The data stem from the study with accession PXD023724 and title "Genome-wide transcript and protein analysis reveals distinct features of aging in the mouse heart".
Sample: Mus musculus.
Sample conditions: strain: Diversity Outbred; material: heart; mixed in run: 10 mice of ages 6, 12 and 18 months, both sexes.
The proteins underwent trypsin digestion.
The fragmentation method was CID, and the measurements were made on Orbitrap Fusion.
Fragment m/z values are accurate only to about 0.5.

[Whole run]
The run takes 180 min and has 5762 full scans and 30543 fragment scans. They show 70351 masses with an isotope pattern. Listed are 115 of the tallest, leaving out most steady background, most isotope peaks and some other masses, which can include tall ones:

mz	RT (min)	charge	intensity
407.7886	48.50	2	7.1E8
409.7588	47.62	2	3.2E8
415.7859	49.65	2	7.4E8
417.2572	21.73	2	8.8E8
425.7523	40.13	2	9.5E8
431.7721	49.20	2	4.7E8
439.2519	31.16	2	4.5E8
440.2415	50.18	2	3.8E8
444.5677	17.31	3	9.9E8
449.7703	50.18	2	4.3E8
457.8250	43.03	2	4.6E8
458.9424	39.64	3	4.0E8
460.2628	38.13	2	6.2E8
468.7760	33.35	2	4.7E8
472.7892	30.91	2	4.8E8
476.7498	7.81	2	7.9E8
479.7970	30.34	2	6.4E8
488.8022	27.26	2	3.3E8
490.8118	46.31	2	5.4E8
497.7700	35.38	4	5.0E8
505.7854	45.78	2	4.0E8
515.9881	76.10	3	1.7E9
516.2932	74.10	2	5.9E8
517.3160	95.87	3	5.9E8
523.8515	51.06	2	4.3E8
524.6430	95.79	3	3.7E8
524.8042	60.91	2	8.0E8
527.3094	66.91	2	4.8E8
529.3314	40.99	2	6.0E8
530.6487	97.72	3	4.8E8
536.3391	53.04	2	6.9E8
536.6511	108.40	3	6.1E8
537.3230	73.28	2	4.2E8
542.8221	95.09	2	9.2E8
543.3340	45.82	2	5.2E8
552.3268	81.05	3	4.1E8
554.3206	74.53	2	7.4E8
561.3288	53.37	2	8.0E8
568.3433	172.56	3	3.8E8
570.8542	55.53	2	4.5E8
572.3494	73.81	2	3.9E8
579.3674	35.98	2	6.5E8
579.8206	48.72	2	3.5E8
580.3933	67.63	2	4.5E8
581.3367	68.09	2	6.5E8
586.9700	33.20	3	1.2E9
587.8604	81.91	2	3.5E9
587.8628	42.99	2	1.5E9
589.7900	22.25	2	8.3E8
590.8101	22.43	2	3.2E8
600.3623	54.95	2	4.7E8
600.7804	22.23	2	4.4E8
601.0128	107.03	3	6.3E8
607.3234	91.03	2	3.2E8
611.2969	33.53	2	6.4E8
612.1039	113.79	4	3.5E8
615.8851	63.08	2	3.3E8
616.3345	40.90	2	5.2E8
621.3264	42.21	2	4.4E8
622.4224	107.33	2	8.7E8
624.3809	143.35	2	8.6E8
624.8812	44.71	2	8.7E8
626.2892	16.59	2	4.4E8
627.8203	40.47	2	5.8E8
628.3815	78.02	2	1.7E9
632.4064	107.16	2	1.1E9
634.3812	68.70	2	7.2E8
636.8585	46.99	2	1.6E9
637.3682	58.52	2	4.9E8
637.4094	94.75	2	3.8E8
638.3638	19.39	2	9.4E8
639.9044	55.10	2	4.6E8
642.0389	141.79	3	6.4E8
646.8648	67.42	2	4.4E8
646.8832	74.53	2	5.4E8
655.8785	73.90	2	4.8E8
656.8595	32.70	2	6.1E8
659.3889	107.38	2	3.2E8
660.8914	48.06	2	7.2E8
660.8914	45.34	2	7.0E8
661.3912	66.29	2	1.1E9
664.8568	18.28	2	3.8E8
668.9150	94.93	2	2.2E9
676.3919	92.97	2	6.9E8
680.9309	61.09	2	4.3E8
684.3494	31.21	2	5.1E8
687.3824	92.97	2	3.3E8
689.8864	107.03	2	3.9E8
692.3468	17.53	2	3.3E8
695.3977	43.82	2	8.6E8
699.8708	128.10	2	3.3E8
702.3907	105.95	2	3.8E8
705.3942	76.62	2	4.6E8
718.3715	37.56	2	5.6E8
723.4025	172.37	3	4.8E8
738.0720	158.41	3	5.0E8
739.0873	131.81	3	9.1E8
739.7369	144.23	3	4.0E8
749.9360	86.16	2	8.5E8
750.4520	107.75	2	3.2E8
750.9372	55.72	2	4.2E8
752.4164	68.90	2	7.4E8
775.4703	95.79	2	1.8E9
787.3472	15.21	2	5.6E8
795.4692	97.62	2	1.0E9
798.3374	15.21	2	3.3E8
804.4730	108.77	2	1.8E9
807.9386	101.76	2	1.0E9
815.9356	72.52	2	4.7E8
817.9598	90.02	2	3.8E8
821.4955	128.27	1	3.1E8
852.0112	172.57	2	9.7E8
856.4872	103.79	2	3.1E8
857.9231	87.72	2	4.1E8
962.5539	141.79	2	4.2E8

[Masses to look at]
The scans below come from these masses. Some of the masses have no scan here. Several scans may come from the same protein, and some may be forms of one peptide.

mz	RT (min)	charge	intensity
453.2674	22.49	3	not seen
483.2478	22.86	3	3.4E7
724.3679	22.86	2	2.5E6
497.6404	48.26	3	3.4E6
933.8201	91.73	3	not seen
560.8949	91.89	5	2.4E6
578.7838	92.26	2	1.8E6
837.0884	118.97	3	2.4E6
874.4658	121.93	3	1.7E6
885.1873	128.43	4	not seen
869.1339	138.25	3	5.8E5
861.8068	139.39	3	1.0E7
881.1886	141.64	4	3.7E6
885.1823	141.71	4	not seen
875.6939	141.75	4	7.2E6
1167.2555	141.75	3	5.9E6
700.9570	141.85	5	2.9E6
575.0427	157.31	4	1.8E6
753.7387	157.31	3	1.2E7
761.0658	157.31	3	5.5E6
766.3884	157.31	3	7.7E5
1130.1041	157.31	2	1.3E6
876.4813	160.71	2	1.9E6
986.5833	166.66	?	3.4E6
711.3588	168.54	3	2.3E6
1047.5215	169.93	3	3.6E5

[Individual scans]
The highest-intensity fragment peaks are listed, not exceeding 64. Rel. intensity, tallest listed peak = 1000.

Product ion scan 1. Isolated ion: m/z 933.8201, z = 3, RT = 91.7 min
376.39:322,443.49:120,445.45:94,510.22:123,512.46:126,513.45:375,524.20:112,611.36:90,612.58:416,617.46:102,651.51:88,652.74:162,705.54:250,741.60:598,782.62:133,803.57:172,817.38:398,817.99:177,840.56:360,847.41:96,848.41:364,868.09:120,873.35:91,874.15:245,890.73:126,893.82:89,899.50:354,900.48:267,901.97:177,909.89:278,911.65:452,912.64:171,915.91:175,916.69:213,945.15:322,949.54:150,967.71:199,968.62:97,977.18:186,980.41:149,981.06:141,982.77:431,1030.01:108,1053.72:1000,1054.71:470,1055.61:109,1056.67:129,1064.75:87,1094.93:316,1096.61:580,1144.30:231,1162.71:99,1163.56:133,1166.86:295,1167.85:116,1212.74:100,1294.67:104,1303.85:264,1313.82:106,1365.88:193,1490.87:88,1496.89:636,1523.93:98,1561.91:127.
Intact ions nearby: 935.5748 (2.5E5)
Annotated peaks: 376.39 [y1]; 513.45 [y2]; 612.58 [y3]; 741.60 [y4]; 840.56 [y5]; 911.65 [y6]; 982.77 [y7]; 1053.72 [y8]; 1166.86 [y9]; 1303.85 [y10]; 652.74 [y10 2+]; 651.51 [y16 3+]; 445.45 [b2]; 848.41 [b6]; 949.54 [b7]; 1096.61 [b8]; 1294.67 [b10]; 1365.88 [b11]; 1496.89 [b12]; 817.38 [b13 2+]; 874.15 [b14 2+]; 909.89 [b15 2+]; 945.15 [b16 2+]; 1030.01 [b18 2+]; 1094.93 [b19 2+]; 1144.30 [b20 2+]; 1212.74 [b21 2+]; 967.71 [y16-H2O 2+]; 912.64 [y6 M+1]; 1054.71 [y8 M+1]; 1167.85 [y9 M+1]
Peptide candidates:
1) (tmt)-SQSSNDTFPTAMHIAAAVEVHK(tmt) 99%
Source protein: Fumarate hydratase, mitochondrial (Fh, P97807)

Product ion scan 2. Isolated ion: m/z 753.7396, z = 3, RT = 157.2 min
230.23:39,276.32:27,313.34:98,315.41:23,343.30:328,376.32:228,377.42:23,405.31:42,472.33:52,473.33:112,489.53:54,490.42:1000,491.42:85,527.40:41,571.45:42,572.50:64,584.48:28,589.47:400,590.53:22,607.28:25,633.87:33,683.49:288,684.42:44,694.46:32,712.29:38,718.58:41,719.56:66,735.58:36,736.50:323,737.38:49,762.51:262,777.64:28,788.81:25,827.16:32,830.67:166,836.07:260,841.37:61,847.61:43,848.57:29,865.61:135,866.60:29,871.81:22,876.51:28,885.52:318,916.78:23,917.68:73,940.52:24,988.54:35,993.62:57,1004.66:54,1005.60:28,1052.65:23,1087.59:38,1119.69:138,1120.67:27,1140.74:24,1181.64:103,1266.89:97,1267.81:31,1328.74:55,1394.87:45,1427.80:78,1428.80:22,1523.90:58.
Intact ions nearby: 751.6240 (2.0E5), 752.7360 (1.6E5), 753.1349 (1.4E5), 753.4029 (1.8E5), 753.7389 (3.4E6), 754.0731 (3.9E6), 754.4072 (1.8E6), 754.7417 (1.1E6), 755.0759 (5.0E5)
Annotated peaks: 376.32 [y1]; 490.42 [y2]; 589.47 [y3]; 736.50 [y4]; 865.61 [y5]; 993.62 [y6]; 1140.74 [y7]; 343.30 [b1]; 527.40 [b3]; 584.48 [b4]; 683.49 [b5]; 830.67 [b6]; 917.68 [b7]; 1004.66 [b8]; 1119.69 [b9]; 1266.89 [b10]; 633.87 [b10 2+]; 1394.87 [b11]; 1523.90 [b12]; 762.51 [b12 2+]; 836.07 [b13 2+]; 885.52 [b14 2+]; 473.33 [y2-NH3]; 572.50 [y3-NH3]; 718.58 [y4-H2O]; 719.56 [y4-NH3]; 847.61 [y5-H2O]; 827.16 [b13-H2O 2+]; 876.51 [b14-H2O 2+]; 315.41 [a1]; 377.42 [y1 M+1]; 491.42 [y2 M+1]; 590.53 [y3 M+1]; 684.42 [b5 M+1]; 737.38 [y4 M+1]; 866.60 [y5 M+1]; 1005.60 [b8 M+1]; 1120.67 [b9 M+1]; 1267.81 [b10 M+1]
Peptide candidates:
1) (tmt)-LPSGVFSSDFQEFVNK(tmt) 99%
Source protein: Dual specificity mitogen-activated protein kinase kinase 2 (Map2k2, Q63932)

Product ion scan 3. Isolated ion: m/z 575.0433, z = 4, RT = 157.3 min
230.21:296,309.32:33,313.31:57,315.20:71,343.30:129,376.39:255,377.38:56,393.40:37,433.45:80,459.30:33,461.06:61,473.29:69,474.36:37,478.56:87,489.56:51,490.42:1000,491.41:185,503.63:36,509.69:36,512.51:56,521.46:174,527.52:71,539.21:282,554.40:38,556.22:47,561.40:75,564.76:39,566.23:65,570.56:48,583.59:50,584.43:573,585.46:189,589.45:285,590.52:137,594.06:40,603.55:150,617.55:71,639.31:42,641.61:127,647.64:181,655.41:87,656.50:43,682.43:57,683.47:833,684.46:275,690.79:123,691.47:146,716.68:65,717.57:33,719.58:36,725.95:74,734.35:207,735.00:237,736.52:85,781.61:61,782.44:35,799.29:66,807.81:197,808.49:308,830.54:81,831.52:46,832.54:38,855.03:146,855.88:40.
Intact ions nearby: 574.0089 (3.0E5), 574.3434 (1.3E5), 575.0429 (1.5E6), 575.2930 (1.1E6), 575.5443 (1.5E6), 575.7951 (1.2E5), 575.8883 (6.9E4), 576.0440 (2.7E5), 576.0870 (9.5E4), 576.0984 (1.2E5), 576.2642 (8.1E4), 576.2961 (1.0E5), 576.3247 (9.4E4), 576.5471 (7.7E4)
Compared with scan 2, this peptide measures about 37.95 Da heavier. The peaks in common include scan 2's b3, b4, b5, b6, y1, y2, y3 and y4. Moved by the same mass, divided by the ion's charge: that scan's b13 2+ to 855.03.
Annotated peaks: 376.39 [y1]; 490.42 [y2]; 589.45 [y3]; 736.52 [y4]; 647.64 [y8 2+]; 690.79 [y9 2+]; 734.35 [y10 2+]; 807.81 [y11 2+]; 343.30 [b1]; 527.52 [b3]; 584.43 [b4]; 683.47 [b5]; 830.54 [b6]; 855.03 [b13 2+]; 377.38 [y1 M+1]; 491.41 [y2 M+1]; 585.46 [b4 M+1]; 590.52 [y3 M+1]; 684.46 [b5 M+1]; 831.52 [b6 M+1]
Peptide candidates:
1) (tmt)-LPSGVFSSDFQEFVNK(tmt) with a calcium ion in place of two protons (+37.947 Da); the site is not settled 90%
Source protein: Dual specificity mitogen-activated protein kinase kinase 2 (Map2k2, Q63932)

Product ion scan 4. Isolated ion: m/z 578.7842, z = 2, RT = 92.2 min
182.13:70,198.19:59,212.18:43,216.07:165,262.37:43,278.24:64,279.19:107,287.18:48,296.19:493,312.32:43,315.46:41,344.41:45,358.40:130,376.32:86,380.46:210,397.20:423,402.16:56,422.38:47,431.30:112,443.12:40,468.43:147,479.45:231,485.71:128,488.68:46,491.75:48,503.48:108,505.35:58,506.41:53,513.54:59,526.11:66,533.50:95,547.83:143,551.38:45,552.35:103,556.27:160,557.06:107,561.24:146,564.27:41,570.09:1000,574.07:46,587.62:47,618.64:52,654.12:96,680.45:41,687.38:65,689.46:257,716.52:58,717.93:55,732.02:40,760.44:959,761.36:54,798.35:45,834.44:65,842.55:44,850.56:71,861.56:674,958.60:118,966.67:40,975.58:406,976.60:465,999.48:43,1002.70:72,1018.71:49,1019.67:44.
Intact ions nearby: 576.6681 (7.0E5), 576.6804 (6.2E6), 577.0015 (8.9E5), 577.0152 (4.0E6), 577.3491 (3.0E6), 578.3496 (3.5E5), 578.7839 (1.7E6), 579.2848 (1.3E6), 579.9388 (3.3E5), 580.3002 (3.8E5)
Annotated peaks: 182.13 [y1]; 296.19 [y2]; 397.20 [y3]; 468.43 [y4]; 503.48 [b2]; 689.46 [b3]; 760.44 [b4]; 861.56 [b5]; 975.58 [b6]; 278.24 [y2-H2O]; 279.19 [y2-NH3]; 958.60 [b6-NH3]; 570.09 [p-H2O 2+]; 761.36 [b4 M+1]
Peptide candidates:
1) (tmt)-SWWATNY 95%
Source protein: Carnitine O-palmitoyltransferase 1, muscle isoform (Cpt1b, Q924X2) (or a close relative)

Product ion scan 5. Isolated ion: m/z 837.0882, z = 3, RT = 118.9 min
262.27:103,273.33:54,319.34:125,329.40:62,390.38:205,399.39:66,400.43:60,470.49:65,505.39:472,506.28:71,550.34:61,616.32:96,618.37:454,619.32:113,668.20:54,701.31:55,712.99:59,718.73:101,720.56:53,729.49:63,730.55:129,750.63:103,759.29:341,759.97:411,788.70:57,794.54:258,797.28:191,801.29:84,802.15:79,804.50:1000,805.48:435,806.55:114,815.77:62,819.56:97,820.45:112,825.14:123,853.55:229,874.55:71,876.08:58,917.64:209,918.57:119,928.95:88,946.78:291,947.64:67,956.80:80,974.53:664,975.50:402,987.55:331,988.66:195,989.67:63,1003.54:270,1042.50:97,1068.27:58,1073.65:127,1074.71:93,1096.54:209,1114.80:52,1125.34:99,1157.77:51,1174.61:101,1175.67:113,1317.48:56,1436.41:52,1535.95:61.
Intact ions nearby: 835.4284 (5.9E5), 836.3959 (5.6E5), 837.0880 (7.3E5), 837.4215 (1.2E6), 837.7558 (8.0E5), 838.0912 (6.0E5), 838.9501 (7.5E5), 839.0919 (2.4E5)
Annotated peaks: 262.27 [y2]; 319.34 [y3]; 390.38 [y4]; 505.39 [y5]; 618.37 [y6]; 804.50 [y7]; 917.64 [y8]; 974.53 [y9]; 1073.65 [y10]; 1174.61 [y11]; 718.73 [y13 2+]; 329.40 [b1]; 400.43 [b2]; 616.32 [b4]; 730.55 [b5]; 874.55 [b7]; 987.55 [b8]; 1175.67 [b10]; 1535.95 [b13]; 797.28 [b14 2+]; 853.55 [b15 2+]; 946.78 [b16 2+]; 1096.54 [b19 2+]; 759.29 [b13-H2O 2+]; 506.28 [y5 M+1]; 619.32 [y6 M+1]; 805.48 [y7 M+1]; 918.57 [y8 M+1]; 975.50 [y9 M+1]; 988.66 [b8 M+1]
Peptide candidates:
1) (tmt)-VASENSGLSTC(cam)TVGLWIDAGSR 99%
Source protein: Mitochondrial-processing peptidase subunit beta (Pmpcb, Q9CXT8)

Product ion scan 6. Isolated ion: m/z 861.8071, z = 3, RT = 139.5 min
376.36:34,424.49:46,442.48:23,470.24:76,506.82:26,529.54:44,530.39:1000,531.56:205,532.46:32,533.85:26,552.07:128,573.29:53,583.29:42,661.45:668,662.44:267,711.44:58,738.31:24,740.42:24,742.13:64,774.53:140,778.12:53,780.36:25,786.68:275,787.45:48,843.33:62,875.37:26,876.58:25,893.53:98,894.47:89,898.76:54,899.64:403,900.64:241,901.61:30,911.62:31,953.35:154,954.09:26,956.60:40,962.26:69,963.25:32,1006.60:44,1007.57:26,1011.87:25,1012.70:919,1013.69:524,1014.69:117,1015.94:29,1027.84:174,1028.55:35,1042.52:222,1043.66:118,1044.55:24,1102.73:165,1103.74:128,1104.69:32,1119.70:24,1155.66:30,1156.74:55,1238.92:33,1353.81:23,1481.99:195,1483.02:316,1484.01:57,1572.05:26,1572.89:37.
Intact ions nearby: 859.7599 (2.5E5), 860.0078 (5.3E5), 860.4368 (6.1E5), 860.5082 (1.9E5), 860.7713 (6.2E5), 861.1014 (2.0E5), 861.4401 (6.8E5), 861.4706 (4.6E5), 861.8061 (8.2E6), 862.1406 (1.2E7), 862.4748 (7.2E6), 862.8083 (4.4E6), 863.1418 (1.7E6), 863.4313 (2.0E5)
Annotated peaks: 376.36 [y1]; 530.39 [y3]; 661.45 [y4]; 774.53 [y5]; 1102.73 [y9]; 552.07 [y9 2+]; 1012.70 [b8]; 1238.92 [b10]; 1481.99 [b12]; 962.26 [b17 2+]; 1027.84 [b18 2+]; 953.35 [b17-H2O 2+]; 786.68 [y13 2+ or b6]; 899.64 [b7 or y15 2+]; 531.56 [y3 M+1]; 662.44 [y4 M+1]; 1013.69 [b8 M+1]; 1103.74 [y9 M+1]
Peptide candidates:
1) (tmt)-SGLGELILPENEPGSSIMPGK(tmt) 99%
Source protein: Fumarate hydratase, mitochondrial (Fh, P97807)

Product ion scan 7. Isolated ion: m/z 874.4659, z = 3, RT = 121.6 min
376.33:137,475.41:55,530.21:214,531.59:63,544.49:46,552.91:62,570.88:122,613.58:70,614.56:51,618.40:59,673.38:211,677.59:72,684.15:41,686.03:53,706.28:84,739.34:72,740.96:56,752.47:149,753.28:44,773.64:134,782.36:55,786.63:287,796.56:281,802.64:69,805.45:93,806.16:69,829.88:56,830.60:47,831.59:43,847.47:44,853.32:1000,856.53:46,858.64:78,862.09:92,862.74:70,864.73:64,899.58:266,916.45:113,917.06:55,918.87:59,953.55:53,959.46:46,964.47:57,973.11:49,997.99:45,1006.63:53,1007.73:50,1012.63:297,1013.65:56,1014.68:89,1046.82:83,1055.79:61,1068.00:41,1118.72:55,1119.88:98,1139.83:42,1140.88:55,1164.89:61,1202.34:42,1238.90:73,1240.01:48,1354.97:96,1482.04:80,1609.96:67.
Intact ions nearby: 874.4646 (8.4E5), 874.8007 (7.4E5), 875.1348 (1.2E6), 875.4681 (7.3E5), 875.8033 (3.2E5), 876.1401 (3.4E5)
Annotated peaks: no assignments
Peptide candidates: no peptide assigned

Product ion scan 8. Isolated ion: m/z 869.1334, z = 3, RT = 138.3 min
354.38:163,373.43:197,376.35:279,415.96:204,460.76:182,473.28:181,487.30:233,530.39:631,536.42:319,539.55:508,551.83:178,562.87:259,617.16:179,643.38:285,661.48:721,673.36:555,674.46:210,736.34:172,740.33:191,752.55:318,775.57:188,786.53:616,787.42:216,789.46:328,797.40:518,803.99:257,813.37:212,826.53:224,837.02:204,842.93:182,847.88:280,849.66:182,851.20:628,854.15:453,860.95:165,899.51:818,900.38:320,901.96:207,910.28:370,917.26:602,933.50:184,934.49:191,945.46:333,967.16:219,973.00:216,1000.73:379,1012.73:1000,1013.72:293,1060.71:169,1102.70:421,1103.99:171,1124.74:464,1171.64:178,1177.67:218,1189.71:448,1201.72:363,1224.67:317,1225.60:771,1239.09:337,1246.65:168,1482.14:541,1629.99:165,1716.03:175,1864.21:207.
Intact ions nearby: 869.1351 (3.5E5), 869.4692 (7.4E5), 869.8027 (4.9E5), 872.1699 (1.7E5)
Annotated peaks: no assignments
Peptide candidates: not identified

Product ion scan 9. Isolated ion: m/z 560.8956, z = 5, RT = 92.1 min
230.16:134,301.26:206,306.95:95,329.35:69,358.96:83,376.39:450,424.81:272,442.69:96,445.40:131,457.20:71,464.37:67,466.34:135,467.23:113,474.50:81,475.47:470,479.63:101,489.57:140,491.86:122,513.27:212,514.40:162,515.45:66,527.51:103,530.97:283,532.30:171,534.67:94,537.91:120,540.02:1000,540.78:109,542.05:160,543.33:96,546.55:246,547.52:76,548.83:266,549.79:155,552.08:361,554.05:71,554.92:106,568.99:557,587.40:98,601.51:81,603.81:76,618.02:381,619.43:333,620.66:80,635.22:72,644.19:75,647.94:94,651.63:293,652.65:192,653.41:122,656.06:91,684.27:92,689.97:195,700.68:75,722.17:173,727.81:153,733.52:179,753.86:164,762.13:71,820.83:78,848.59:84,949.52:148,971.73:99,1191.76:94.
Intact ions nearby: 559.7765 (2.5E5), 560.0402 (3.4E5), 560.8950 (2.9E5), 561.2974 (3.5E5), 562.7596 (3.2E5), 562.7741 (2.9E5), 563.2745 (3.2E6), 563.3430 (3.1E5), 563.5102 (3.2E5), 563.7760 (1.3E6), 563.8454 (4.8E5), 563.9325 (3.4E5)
Annotated peaks: 376.39 [y1]; 513.27 [y2]; 306.95 [y3 2+]; 491.86 [y7 2+]; 527.51 [y8 2+]; 753.86 [y12 2+]; 568.99 [y14 3+]; 618.02 [y15 3+]; 651.63 [y16 3+]; 689.97 [y17 3+]; 445.40 [b2]; 532.30 [b3]; 619.43 [b4]; 733.52 [b5]; 848.59 [b6]; 949.52 [b7]; 475.47 [b7 2+]; 971.73 [b17-H2O 2+]
Peptide candidates:
1) (tmt)-SQSSNDTFPTAMHIAAAVEVHK(tmt) with an M+1 precursor 99%
Source protein: Fumarate hydratase, mitochondrial (Fh, P97807)

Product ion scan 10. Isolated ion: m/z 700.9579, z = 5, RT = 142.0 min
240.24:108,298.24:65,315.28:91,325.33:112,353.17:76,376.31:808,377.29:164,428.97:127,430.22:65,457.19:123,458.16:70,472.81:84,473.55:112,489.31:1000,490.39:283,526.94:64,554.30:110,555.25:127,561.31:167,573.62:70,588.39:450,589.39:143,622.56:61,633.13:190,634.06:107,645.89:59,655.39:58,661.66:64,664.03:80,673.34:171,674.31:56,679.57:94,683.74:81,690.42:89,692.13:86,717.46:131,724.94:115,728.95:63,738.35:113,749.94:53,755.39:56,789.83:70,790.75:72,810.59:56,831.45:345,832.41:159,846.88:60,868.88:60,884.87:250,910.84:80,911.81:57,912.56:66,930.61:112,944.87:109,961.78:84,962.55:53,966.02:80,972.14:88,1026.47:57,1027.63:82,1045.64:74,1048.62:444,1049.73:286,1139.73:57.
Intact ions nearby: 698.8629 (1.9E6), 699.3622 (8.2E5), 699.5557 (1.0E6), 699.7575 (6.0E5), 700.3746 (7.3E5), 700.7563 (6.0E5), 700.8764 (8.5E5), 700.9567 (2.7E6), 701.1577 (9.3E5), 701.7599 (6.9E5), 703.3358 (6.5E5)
Annotated peaks: 376.31 [y3]; 489.31 [y4]; 588.39 [y5]; 717.46 [y6]; 831.45 [y7]; 930.61 [y8]; 810.59 [y14 2+]; 910.84 [y17 2+]; 961.78 [y18 2+]; 457.19 [b2]; 428.97 [b5 2+]; 633.13 [b9 2+]; 1027.63 [y9-NH3]; 554.30 [b3-H2O]; 555.25 [b3-NH3]; 1048.62 [b7-H2O]; 315.28 [a1]; 377.29 [y3 M+1]; 490.39 [y4 M+1]; 589.39 [y5 M+1]; 832.41 [y7 M+1]; 1049.73 [b7-H2O M+1]
Peptide candidates:
1) (tmt)-LNDHFPLVVWQTGSGTQTNMNVNEVISNR with an M+1 precursor 98%
Source protein: Fumarate hydratase, mitochondrial (Fh, P97807)

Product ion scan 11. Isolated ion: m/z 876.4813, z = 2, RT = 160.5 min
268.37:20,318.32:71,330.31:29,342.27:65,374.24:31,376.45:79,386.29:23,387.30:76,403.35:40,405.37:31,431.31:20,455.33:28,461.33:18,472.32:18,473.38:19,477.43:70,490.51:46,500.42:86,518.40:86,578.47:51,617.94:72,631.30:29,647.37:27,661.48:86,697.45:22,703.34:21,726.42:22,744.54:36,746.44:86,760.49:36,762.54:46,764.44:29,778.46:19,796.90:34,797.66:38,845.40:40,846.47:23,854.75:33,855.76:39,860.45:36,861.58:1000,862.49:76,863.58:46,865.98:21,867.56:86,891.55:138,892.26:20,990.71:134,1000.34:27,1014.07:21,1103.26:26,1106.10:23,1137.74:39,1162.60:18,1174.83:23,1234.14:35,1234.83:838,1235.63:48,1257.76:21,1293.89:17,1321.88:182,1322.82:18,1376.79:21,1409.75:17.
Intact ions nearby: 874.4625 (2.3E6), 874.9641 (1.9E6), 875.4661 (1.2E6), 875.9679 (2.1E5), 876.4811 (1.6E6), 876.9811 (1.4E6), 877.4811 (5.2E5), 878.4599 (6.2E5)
Annotated peaks: 376.45 [y1]; 477.43 [y2]; 578.47 [y3]; 764.44 [y4]; 861.58 [y5]; 990.71 [y6]; 1137.74 [y7]; 1234.83 [y8]; 617.94 [y8 2+]; 1321.88 [y9]; 661.48 [y9 2+]; 318.32 [b3]; 431.31 [b4]; 518.40 [b5]; 762.54 [b7]; 891.55 [b8]; 1174.83 [b10]; 1376.79 [b12]; 500.42 [b5-H2O]; 744.54 [b7-H2O]; 1257.76 [b11-H2O]; 403.35 [a4]; 490.51 [a5]; 746.44 [y11 2+ or y4-H2O]; 867.56 [p-H2O 2+]; 862.49 [y5 M+1]; 1235.63 [y8 M+1]; 1322.82 [y9 M+1]
Peptide candidates:
1) LFGLSPFEPWTTK(tmt) 99%
Source protein: NADH dehydrogenase [ubiquinone] 1 alpha subcomplex subunit 9, mitochondrial (Ndufa9, Q9DC69)

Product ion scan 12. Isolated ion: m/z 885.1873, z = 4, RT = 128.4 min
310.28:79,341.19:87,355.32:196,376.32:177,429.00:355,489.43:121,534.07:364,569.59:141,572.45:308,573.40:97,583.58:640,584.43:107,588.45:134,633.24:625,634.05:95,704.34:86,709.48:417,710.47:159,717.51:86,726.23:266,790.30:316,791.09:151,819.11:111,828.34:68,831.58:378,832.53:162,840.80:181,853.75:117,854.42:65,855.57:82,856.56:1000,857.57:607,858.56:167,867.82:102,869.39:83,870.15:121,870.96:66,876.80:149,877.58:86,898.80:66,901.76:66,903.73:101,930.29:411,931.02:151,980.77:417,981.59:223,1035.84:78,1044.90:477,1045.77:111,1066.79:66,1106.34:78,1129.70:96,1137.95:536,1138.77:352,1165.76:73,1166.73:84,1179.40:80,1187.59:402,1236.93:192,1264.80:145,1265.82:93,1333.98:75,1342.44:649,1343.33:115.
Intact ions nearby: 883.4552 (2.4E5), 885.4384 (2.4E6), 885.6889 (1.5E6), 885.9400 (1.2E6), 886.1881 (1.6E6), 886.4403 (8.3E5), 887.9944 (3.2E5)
Annotated peaks: 376.32 [y3]; 489.43 [y4]; 588.45 [y5]; 853.75 [y7]; 901.76 [y16 2+]; 930.29 [y17 2+]; 980.77 [y18 2+]; 1044.90 [y19 2+]; 1137.95 [y20 2+]; 572.45 [b3]; 709.48 [b4]; 355.32 [b4 2+]; 856.56 [b5]; 429.00 [b5 2+]; 1165.76 [b8]; 583.58 [b8 2+]; 1264.80 [b9]; 633.24 [b9 2+]; 726.23 [b10 2+]; 790.30 [b11 2+]; 840.80 [b12 2+]; 869.39 [b13 2+]; 1106.34 [b18 2+]; 1035.84 [y19-H2O 2+]; 903.73 [b14-H2O 2+]; 534.07 [b7 2+ or y9 2+]; 1236.93 [b20 2+ or y22 2+]; 573.40 [b3 M+1]; 710.47 [b4 M+1]; 857.57 [b5 M+1]; 1265.82 [b9 M+1]
Peptide candidates:
1) (tmt)-LNDHFPLVVWQTGSGTQTNM(ox)NVNEVISNR plus a sodium ion in place of a proton (+21.982 Da), site not determined 90%
Source protein: Fumarate hydratase, mitochondrial (Fh, P97807)

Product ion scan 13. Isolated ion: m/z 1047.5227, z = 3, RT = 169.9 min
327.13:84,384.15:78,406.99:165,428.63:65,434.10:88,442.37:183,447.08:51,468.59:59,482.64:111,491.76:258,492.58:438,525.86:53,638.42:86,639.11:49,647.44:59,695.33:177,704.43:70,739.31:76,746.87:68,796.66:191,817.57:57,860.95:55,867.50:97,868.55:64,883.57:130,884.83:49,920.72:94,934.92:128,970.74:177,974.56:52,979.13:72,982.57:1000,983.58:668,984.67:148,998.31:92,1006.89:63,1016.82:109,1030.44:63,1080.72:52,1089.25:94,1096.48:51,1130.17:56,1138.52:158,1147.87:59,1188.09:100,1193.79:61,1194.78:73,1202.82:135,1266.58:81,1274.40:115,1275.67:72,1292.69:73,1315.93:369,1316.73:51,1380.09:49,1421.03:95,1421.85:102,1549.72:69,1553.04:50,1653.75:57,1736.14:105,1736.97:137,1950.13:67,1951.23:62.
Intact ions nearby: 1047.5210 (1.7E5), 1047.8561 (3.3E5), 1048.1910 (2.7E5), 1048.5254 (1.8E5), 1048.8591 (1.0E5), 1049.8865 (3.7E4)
Annotated peaks: 384.15 [y3]; 739.31 [y6]; 867.50 [y7]; 1421.03 [y12]; 1549.72 [y13]; 468.59 [b2]; 406.99 [b5 2+]; 883.57 [b6]; 442.37 [b6 2+]; 982.57 [b7]; 491.76 [b7 2+]; 647.44 [b10 2+]; 796.66 [b13 2+]; 860.95 [b14 2+]; 934.92 [b15 2+]; 1006.89 [b17 2+]; 1275.67 [b10-H2O]; 868.55 [y7 M+1]; 983.58 [b7 M+1]; 1421.85 [y12 M+1]
Peptide candidates:
1) (tmt)-THTQDAVPLTLGQEFSGYVQQVQYAM 90%
Source protein: Fumarate hydratase, mitochondrial (Fh, P97807)

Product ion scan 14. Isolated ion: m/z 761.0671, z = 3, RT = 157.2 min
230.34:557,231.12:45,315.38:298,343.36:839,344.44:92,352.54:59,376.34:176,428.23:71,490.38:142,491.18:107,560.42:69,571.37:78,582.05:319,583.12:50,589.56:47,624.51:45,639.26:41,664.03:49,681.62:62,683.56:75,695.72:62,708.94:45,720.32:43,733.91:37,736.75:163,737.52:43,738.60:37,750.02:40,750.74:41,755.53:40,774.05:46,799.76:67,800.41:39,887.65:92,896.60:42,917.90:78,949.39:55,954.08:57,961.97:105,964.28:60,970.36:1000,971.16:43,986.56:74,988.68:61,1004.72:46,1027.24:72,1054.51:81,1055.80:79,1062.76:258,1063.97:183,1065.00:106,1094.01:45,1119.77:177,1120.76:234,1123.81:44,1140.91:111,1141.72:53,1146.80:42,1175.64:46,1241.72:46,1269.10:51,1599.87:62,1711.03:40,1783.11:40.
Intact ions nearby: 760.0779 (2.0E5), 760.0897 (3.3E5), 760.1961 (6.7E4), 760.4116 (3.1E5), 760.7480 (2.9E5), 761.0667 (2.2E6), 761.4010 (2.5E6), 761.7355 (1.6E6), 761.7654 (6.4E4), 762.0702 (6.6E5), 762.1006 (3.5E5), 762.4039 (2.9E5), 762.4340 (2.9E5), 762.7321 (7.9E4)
Annotated peaks: no assignments
Peptide candidates: unknown

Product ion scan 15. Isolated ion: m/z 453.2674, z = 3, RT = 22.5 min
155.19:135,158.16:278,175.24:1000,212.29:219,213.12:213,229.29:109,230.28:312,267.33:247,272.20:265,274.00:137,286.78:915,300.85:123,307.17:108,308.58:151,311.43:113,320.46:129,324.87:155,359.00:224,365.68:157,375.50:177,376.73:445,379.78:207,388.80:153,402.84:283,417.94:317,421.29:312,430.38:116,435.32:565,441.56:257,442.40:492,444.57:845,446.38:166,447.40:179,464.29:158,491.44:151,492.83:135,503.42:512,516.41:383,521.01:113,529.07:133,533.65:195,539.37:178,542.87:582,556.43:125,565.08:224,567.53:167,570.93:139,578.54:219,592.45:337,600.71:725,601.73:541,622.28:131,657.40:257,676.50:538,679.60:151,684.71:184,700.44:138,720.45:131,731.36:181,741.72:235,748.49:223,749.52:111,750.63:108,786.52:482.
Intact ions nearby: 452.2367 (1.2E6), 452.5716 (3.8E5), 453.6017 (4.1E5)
Annotated peaks: 175.24 [y1]; 375.50 [y3]; 446.38 [y4]; 503.42 [y5]; 300.85 [y6 2+]; 657.40 [y7]; 491.44 [y10 2+]; 267.33 [b2 2+]; 379.78 [b5 2+]; 542.87 [b9 2+]; 592.45 [b10 2+]; 158.16 [y1-NH3]
Peptide candidates:
1) (tmt)-FRPAGPGATVR 99%
Source protein: GPI-linked NAD(P)(+)--arginine ADP-ribosyltransferase 1 (Art1, Q60935)

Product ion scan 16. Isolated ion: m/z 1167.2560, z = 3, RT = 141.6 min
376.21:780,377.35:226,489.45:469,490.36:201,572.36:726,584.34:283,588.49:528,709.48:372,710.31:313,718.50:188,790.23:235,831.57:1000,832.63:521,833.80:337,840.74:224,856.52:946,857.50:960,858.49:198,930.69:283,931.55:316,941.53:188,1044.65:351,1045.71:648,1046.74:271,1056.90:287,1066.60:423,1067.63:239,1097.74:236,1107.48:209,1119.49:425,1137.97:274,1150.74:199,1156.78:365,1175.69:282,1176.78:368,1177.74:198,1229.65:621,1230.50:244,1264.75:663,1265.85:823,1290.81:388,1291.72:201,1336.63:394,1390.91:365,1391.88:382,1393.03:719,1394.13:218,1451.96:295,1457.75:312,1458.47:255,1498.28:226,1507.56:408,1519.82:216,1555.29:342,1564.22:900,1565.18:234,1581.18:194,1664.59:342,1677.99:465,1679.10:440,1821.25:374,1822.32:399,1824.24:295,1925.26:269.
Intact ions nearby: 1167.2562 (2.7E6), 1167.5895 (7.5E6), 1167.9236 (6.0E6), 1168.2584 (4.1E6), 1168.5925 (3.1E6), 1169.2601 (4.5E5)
Relative to scan 12, this peptide measures about 37.97 Da lighter. Recurring here: scan 12's b4, b5, b9, b11 2+, b12 2+, y3, y4 and y5.
Annotated peaks: 376.21 [y3]; 489.45 [y4]; 588.49 [y5]; 831.57 [y7]; 930.69 [y8]; 1044.65 [y9]; 1175.69 [y10]; 1390.91 [y12]; 572.36 [b3]; 709.48 [b4]; 856.52 [b5]; 1066.60 [b7]; 1264.75 [b9]; 790.23 [b11 2+]; 840.74 [b12 2+]; 1824.24 [b14]; 377.35 [y3 M+1]; 490.36 [y4 M+1]; 832.63 [y7 M+1]; 1067.63 [b7 M+1]
Peptide candidates:
1) (tmt)-LNDHFPLVVWQTGSGTQTNMNVNEVISNR 99%
Source protein: Fumarate hydratase, mitochondrial (Fh, P97807)

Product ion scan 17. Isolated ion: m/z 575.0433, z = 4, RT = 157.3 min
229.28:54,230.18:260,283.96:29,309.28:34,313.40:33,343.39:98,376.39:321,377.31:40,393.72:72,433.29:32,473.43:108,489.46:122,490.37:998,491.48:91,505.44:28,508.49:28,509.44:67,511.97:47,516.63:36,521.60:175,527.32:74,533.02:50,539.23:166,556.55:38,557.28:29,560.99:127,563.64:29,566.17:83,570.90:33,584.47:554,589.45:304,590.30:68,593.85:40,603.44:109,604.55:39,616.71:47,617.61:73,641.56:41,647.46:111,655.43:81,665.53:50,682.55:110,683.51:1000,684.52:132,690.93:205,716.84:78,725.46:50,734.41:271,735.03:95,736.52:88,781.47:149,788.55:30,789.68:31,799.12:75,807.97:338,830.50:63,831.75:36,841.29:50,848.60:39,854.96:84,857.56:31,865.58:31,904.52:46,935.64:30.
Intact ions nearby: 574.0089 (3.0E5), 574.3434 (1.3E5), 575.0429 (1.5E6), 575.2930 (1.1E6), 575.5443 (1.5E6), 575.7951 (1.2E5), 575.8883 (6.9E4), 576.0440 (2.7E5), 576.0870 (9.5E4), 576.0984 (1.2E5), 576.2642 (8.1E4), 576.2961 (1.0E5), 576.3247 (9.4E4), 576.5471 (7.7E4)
The same precursor as scan 3 and at about the same time. A modification may sit on another residue here, which would move the fragments between the two sites. The peaks in common include that scan's y1, y2, y3, y4, y8 2+, y9 2+, y10 2+ and y11 2+.
Annotated peaks: 376.39 [y1]; 490.37 [y2]; 589.45 [y3]; 736.52 [y4]; 865.58 [y5]; 433.29 [y5 2+]; 647.46 [y8 2+]; 690.93 [y9 2+]; 734.41 [y10 2+]; 807.97 [y11 2+]; 857.56 [y12 2+]; 343.39 [b1]; 527.32 [b3]; 584.47 [b4]; 683.51 [b5]; 830.50 [b6]; 781.47 [b12 2+]; 854.96 [b13 2+]; 904.52 [b14 2+]; 473.43 [y2-NH3]; 509.44 [b3-H2O]; 665.53 [b5-H2O]; 377.31 [y1 M+1]; 491.48 [y2 M+1]; 590.30 [y3 M+1]; 684.52 [b5 M+1]
Peptide candidates:
1) (tmt)-LPSGVFSSDFQEFVNK(tmt), carrying a calcium ion in place of two protons (+37.947 Da) at an undetermined site 90%
Source protein: Dual specificity mitogen-activated protein kinase kinase 2 (Map2k2, Q63932)

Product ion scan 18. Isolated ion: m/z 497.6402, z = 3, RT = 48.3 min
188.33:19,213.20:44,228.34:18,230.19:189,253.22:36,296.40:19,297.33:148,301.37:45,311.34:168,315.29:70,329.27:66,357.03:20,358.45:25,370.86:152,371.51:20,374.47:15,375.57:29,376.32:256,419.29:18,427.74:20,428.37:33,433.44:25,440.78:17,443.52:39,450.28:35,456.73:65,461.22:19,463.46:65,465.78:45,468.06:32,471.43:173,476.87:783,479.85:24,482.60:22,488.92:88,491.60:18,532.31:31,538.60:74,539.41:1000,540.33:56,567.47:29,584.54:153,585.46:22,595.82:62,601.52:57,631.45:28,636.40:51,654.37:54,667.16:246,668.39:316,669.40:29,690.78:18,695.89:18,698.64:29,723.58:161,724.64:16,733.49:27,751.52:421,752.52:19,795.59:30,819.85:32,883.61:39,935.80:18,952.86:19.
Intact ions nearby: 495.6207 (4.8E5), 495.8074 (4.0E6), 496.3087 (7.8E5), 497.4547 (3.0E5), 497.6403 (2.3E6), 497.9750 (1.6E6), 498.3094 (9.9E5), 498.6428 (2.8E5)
Annotated peaks: 376.32 [y1]; 539.41 [y2]; 654.37 [y3]; 751.52 [y4]; 567.47 [y7 2+]; 301.37 [b1]; 471.43 [b3]; 584.54 [b4]; 370.86 [b5 2+]; 476.87 [b7 2+]; 636.40 [y3-H2O]; 733.49 [y4-H2O]; 297.33 [y5-H2O 3+]; 723.58 [b5-NH3]; 540.33 [y2 M+1]; 585.46 [b4 M+1]; 724.64 [b5-NH3 M+1]; 752.52 [y4 M+1]
Peptide candidates:
1) (tmt)-AGLLRPDYK(tmt) 99%
Source protein: N-acetylmuramoyl-L-alanine amidase (Pglyrp2, Q8VCS0)

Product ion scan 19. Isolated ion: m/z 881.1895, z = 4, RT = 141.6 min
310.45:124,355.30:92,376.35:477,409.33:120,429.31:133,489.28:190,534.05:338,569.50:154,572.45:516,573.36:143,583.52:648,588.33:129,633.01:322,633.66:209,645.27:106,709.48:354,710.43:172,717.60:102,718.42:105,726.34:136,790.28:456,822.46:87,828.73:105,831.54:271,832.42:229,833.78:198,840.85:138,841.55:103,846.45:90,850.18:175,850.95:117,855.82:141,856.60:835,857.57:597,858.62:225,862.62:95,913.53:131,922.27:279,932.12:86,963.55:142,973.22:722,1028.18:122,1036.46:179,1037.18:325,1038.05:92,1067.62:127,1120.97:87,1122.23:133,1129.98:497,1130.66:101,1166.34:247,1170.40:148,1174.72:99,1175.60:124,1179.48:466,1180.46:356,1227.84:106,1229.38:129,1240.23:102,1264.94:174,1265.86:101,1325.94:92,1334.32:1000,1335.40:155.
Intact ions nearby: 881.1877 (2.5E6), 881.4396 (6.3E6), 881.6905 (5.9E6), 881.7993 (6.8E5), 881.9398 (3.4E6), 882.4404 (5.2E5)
Relative to scan 12, the neutral mass is about 15.99 Da lighter. Recurring here: scan 12's b5, b8 2+, b9, b9 2+, b11 2+, y3, y4 and y5. Moved by the same mass, divided by the ion's charge: that scan's y17 2+ to 922.27, y19 2+ to 1036.46, y20 2+ to 1129.98.
Annotated peaks: 376.35 [y3]; 489.28 [y4]; 588.33 [y5]; 850.18 [y15 2+]; 922.27 [y17 2+]; 1036.46 [y19 2+]; 1129.98 [y20 2+]; 1179.48 [y21 2+]; 572.45 [b3]; 709.48 [b4]; 355.30 [b4 2+]; 856.60 [b5]; 583.52 [b8 2+]; 1264.94 [b9]; 633.01 [b9 2+]; 790.28 [b11 2+]; 963.55 [y18-H2O 2+]; 932.12 [b15-H2O 2+]; 534.05 [b7 2+ or y9 2+]; 840.85 [b12 2+ or y15-H2O 2+]; 573.36 [b3 M+1]; 710.43 [b4 M+1]; 1265.86 [b9 M+1]
Peptide candidates:
1) (tmt)-LNDHFPLVVWQTGSGTQTNMNVNEVISNR, carrying a sodium ion in place of a proton (+21.982 Da) at an undetermined site 90%
Source protein: Fumarate hydratase, mitochondrial (Fh, P97807)

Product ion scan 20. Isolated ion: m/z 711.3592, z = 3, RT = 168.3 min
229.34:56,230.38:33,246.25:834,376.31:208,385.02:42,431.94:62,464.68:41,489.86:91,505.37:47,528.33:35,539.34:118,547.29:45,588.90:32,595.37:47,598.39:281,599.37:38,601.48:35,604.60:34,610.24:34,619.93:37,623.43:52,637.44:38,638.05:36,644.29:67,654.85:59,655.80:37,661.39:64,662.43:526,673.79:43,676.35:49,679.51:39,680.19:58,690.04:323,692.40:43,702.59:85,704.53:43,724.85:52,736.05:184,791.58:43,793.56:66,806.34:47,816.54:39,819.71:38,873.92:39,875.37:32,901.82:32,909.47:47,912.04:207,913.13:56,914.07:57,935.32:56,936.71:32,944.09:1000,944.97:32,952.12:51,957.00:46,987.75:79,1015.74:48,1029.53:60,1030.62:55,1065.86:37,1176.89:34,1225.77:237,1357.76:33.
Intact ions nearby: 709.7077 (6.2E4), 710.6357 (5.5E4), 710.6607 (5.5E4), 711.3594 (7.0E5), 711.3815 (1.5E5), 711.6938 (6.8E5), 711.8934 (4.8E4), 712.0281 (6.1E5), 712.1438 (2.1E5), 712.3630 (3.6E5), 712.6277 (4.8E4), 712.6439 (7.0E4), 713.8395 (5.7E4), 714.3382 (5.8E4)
Annotated peaks: no assignments
Peptide candidates: unknown

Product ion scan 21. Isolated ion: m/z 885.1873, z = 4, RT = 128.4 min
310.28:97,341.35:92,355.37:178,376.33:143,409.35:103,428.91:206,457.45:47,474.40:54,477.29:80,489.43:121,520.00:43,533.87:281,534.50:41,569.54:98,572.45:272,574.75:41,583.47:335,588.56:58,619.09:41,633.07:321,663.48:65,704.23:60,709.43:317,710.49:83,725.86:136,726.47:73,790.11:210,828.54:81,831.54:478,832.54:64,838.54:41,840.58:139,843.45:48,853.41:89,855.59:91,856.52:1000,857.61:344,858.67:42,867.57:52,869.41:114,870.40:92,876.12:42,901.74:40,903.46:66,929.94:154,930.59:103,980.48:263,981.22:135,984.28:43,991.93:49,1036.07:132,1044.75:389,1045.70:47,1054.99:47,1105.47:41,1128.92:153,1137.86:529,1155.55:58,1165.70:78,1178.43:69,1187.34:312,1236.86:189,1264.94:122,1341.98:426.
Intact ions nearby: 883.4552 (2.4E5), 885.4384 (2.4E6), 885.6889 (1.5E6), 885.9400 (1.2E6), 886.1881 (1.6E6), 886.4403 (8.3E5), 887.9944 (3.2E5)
Same precursor as scan 12 and at about the same time. Shared peaks include scan 12's y4, y5, y7, y16 2+, y17 2+, y18 2+, y19 2+ and y20 2+.
Annotated peaks: 376.33 [y3]; 489.43 [y4]; 588.56 [y5]; 853.41 [y7]; 901.74 [y16 2+]; 929.94 [y17 2+]; 980.48 [y18 2+]; 1044.75 [y19 2+]; 1137.86 [y20 2+]; 1187.34 [y21 2+]; 1341.98 [y24 2+]; 457.45 [b2]; 572.45 [b3]; 709.43 [b4]; 355.37 [b4 2+]; 856.52 [b5]; 428.91 [b5 2+]; 1165.70 [b8]; 583.47 [b8 2+]; 1264.94 [b9]; 633.07 [b9 2+]; 725.86 [b10 2+]; 790.11 [b11 2+]; 840.58 [b12 2+]; 869.41 [b13 2+]; 838.54 [b5-H2O]; 828.54 [a5]; 533.87 [b7 2+ or y9 2+]; 710.49 [b4 M+1]; 857.61 [b5 M+1]
Peptide candidates:
1) (tmt)-LNDHFPLVVWQTGSGTQTNM(ox)NVNEVISNR + a sodium ion in place of a proton (+21.982 Da) (site open) 90%
Source protein: Fumarate hydratase, mitochondrial (Fh, P97807)

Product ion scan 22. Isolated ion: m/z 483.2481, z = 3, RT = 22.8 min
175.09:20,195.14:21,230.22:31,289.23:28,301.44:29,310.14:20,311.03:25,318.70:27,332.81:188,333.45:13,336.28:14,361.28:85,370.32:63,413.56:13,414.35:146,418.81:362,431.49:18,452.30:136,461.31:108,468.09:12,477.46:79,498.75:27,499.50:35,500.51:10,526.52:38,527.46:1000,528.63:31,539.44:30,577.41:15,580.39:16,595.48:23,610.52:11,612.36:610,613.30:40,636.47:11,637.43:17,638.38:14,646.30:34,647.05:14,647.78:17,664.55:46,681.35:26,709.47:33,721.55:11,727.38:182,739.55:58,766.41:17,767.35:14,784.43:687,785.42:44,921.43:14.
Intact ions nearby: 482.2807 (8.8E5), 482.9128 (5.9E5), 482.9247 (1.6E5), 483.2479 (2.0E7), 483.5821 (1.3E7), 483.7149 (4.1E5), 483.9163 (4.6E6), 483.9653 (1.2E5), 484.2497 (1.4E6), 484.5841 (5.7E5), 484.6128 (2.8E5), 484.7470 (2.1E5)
Annotated peaks: 175.09 [y1]; 289.23 [y2]; 452.30 [y3]; 612.36 [y4]; 727.38 [y5]; 784.43 [y6]; 921.43 [y7]; 461.31 [y7 2+]; 301.44 [b1]; 414.35 [b2]; 527.46 [b3]; 664.55 [b4]; 332.81 [b4 2+]; 721.55 [b5]; 361.28 [b5 2+]; 418.81 [b6 2+]; 498.75 [b7 2+]; 499.50 [a3]; 528.63 [b3 M+1]; 613.30 [y4 M+1]; 785.42 [y6 M+1]
Peptide candidates:
1) (tmt)-ALLHGN(deam)C(cam)YNR 99%
Source protein: Carnitine O-palmitoyltransferase 1, muscle isoform (Cpt1b, Q924X2)

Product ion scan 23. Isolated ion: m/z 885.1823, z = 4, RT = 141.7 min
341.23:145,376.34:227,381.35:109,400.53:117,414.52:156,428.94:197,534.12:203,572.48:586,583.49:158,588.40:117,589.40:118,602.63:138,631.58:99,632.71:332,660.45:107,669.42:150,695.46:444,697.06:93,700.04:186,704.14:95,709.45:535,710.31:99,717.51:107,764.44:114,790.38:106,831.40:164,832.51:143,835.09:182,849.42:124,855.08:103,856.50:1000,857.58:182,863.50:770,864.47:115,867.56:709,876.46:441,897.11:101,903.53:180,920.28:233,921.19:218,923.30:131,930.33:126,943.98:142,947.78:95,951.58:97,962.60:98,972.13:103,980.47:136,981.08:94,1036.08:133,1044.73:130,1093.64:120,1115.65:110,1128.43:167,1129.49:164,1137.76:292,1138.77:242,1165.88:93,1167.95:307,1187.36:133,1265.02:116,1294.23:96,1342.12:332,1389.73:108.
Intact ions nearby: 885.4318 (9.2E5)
Annotated peaks: 376.34 [y3]; 588.40 [y5]; 930.33 [y17 2+]; 980.47 [y18 2+]; 1044.73 [y19 2+]; 1187.36 [y21 2+]; 1342.12 [y24 2+]; 572.48 [b3]; 709.45 [b4]; 856.50 [b5]; 428.94 [b5 2+]; 534.12 [b7 2+]; 1165.88 [b8]; 583.49 [b8 2+]; 632.71 [b9 2+]; 951.58 [y8-NH3]; 1137.76 [y20 2+ or a8]; 710.31 [b4 M+1]; 857.58 [b5 M+1]
Peptide candidates:
1) (tmt)-LNDHFPLVVWQTGSGTQTNMNVNEVISNR with a potassium ion in place of a proton (+37.956 Da) (unlocalised) 40%
Source protein: Fumarate hydratase, mitochondrial (Fh, P97807), if the peptide is right

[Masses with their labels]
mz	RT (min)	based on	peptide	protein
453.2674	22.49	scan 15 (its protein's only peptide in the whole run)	(tmt)-FRPAGPGATVR	Art1 (rests on one peptide)
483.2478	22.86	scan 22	(tmt)-ALLHGN(deam)C(cam)YNR	Cpt1b
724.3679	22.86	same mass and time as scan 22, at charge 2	(tmt)-ALLHGN(deam)C(cam)YNR	Cpt1b
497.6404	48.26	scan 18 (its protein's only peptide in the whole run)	(tmt)-AGLLRPDYK(tmt)	Pglyrp2 (rests on one peptide)
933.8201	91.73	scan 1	(tmt)-SQSSNDTFPTAMHIAAAVEVHK(tmt)	Fh
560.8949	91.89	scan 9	(tmt)-SQSSNDTFPTAMHIAAAVEVHK(tmt) with an M+1 precursor	Fh
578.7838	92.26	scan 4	(tmt)-SWWATNY	Cpt1b (or a close relative)
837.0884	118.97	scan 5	(tmt)-VASENSGLSTC(cam)TVGLWIDAGSR	Pmpcb
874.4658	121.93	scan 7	unknown	-
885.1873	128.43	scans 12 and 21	(tmt)-LNDHFPLVVWQTGSGTQTNM(ox)NVNEVISNR + a sodium ion in place of a proton (+21.982 Da) (site open)	Fh
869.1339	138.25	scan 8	unknown	-
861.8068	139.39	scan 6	(tmt)-SGLGELILPENEPGSSIMPGK(tmt)	Fh
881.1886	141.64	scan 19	(tmt)-LNDHFPLVVWQTGSGTQTNMNVNEVISNR and a sodium ion in place of a proton (+21.982 Da), position not fixed by the fragments	Fh
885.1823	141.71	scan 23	(tmt)-LNDHFPLVVWQTGSGTQTNMNVNEVISNR, carrying a potassium ion in place of a proton (+37.956 Da) at an undetermined site (only a guess)	Fh, if the peptide is right
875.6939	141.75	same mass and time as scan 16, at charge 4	(tmt)-LNDHFPLVVWQTGSGTQTNMNVNEVISNR	Fh
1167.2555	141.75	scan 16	(tmt)-LNDHFPLVVWQTGSGTQTNMNVNEVISNR	Fh
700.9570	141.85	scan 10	(tmt)-LNDHFPLVVWQTGSGTQTNMNVNEVISNR with an M+1 precursor	Fh
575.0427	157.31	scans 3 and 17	(tmt)-LPSGVFSSDFQEFVNK(tmt), carrying a calcium ion in place of two protons (+37.947 Da) at an undetermined site	Map2k2
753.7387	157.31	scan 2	(tmt)-LPSGVFSSDFQEFVNK(tmt)	Map2k2
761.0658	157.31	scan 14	unknown	-
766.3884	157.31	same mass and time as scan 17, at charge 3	(tmt)-LPSGVFSSDFQEFVNK(tmt) with a calcium ion in place of two protons (+37.947 Da) (unlocalised)	Map2k2
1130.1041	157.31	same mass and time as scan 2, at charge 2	(tmt)-LPSGVFSSDFQEFVNK(tmt)	Map2k2
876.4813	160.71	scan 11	LFGLSPFEPWTTK(tmt)	Ndufa9
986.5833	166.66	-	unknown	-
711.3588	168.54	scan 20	unknown	-
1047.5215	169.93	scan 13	(tmt)-THTQDAVPLTLGQEFSGYVQQVQYAM	Fh

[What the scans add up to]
- Scans 1, 6, 9, 10, 12, 13, 16, 19 and 21: 4 peptides of Fumarate hydratase, mitochondrial (Fh, P97807). These scans cover residues 129-157, 181-202, 231-256 and 348-368 of its 507 residues. Scan 23 may belong here too.
- Scans 4 and 22: 2 peptides of Carnitine O-palmitoyltransferase 1, muscle isoform (Cpt1b, Q924X2). These scans cover residues 227-233 and 442-451 of its 772 residues. 1 of the peptides could also come from a close relative.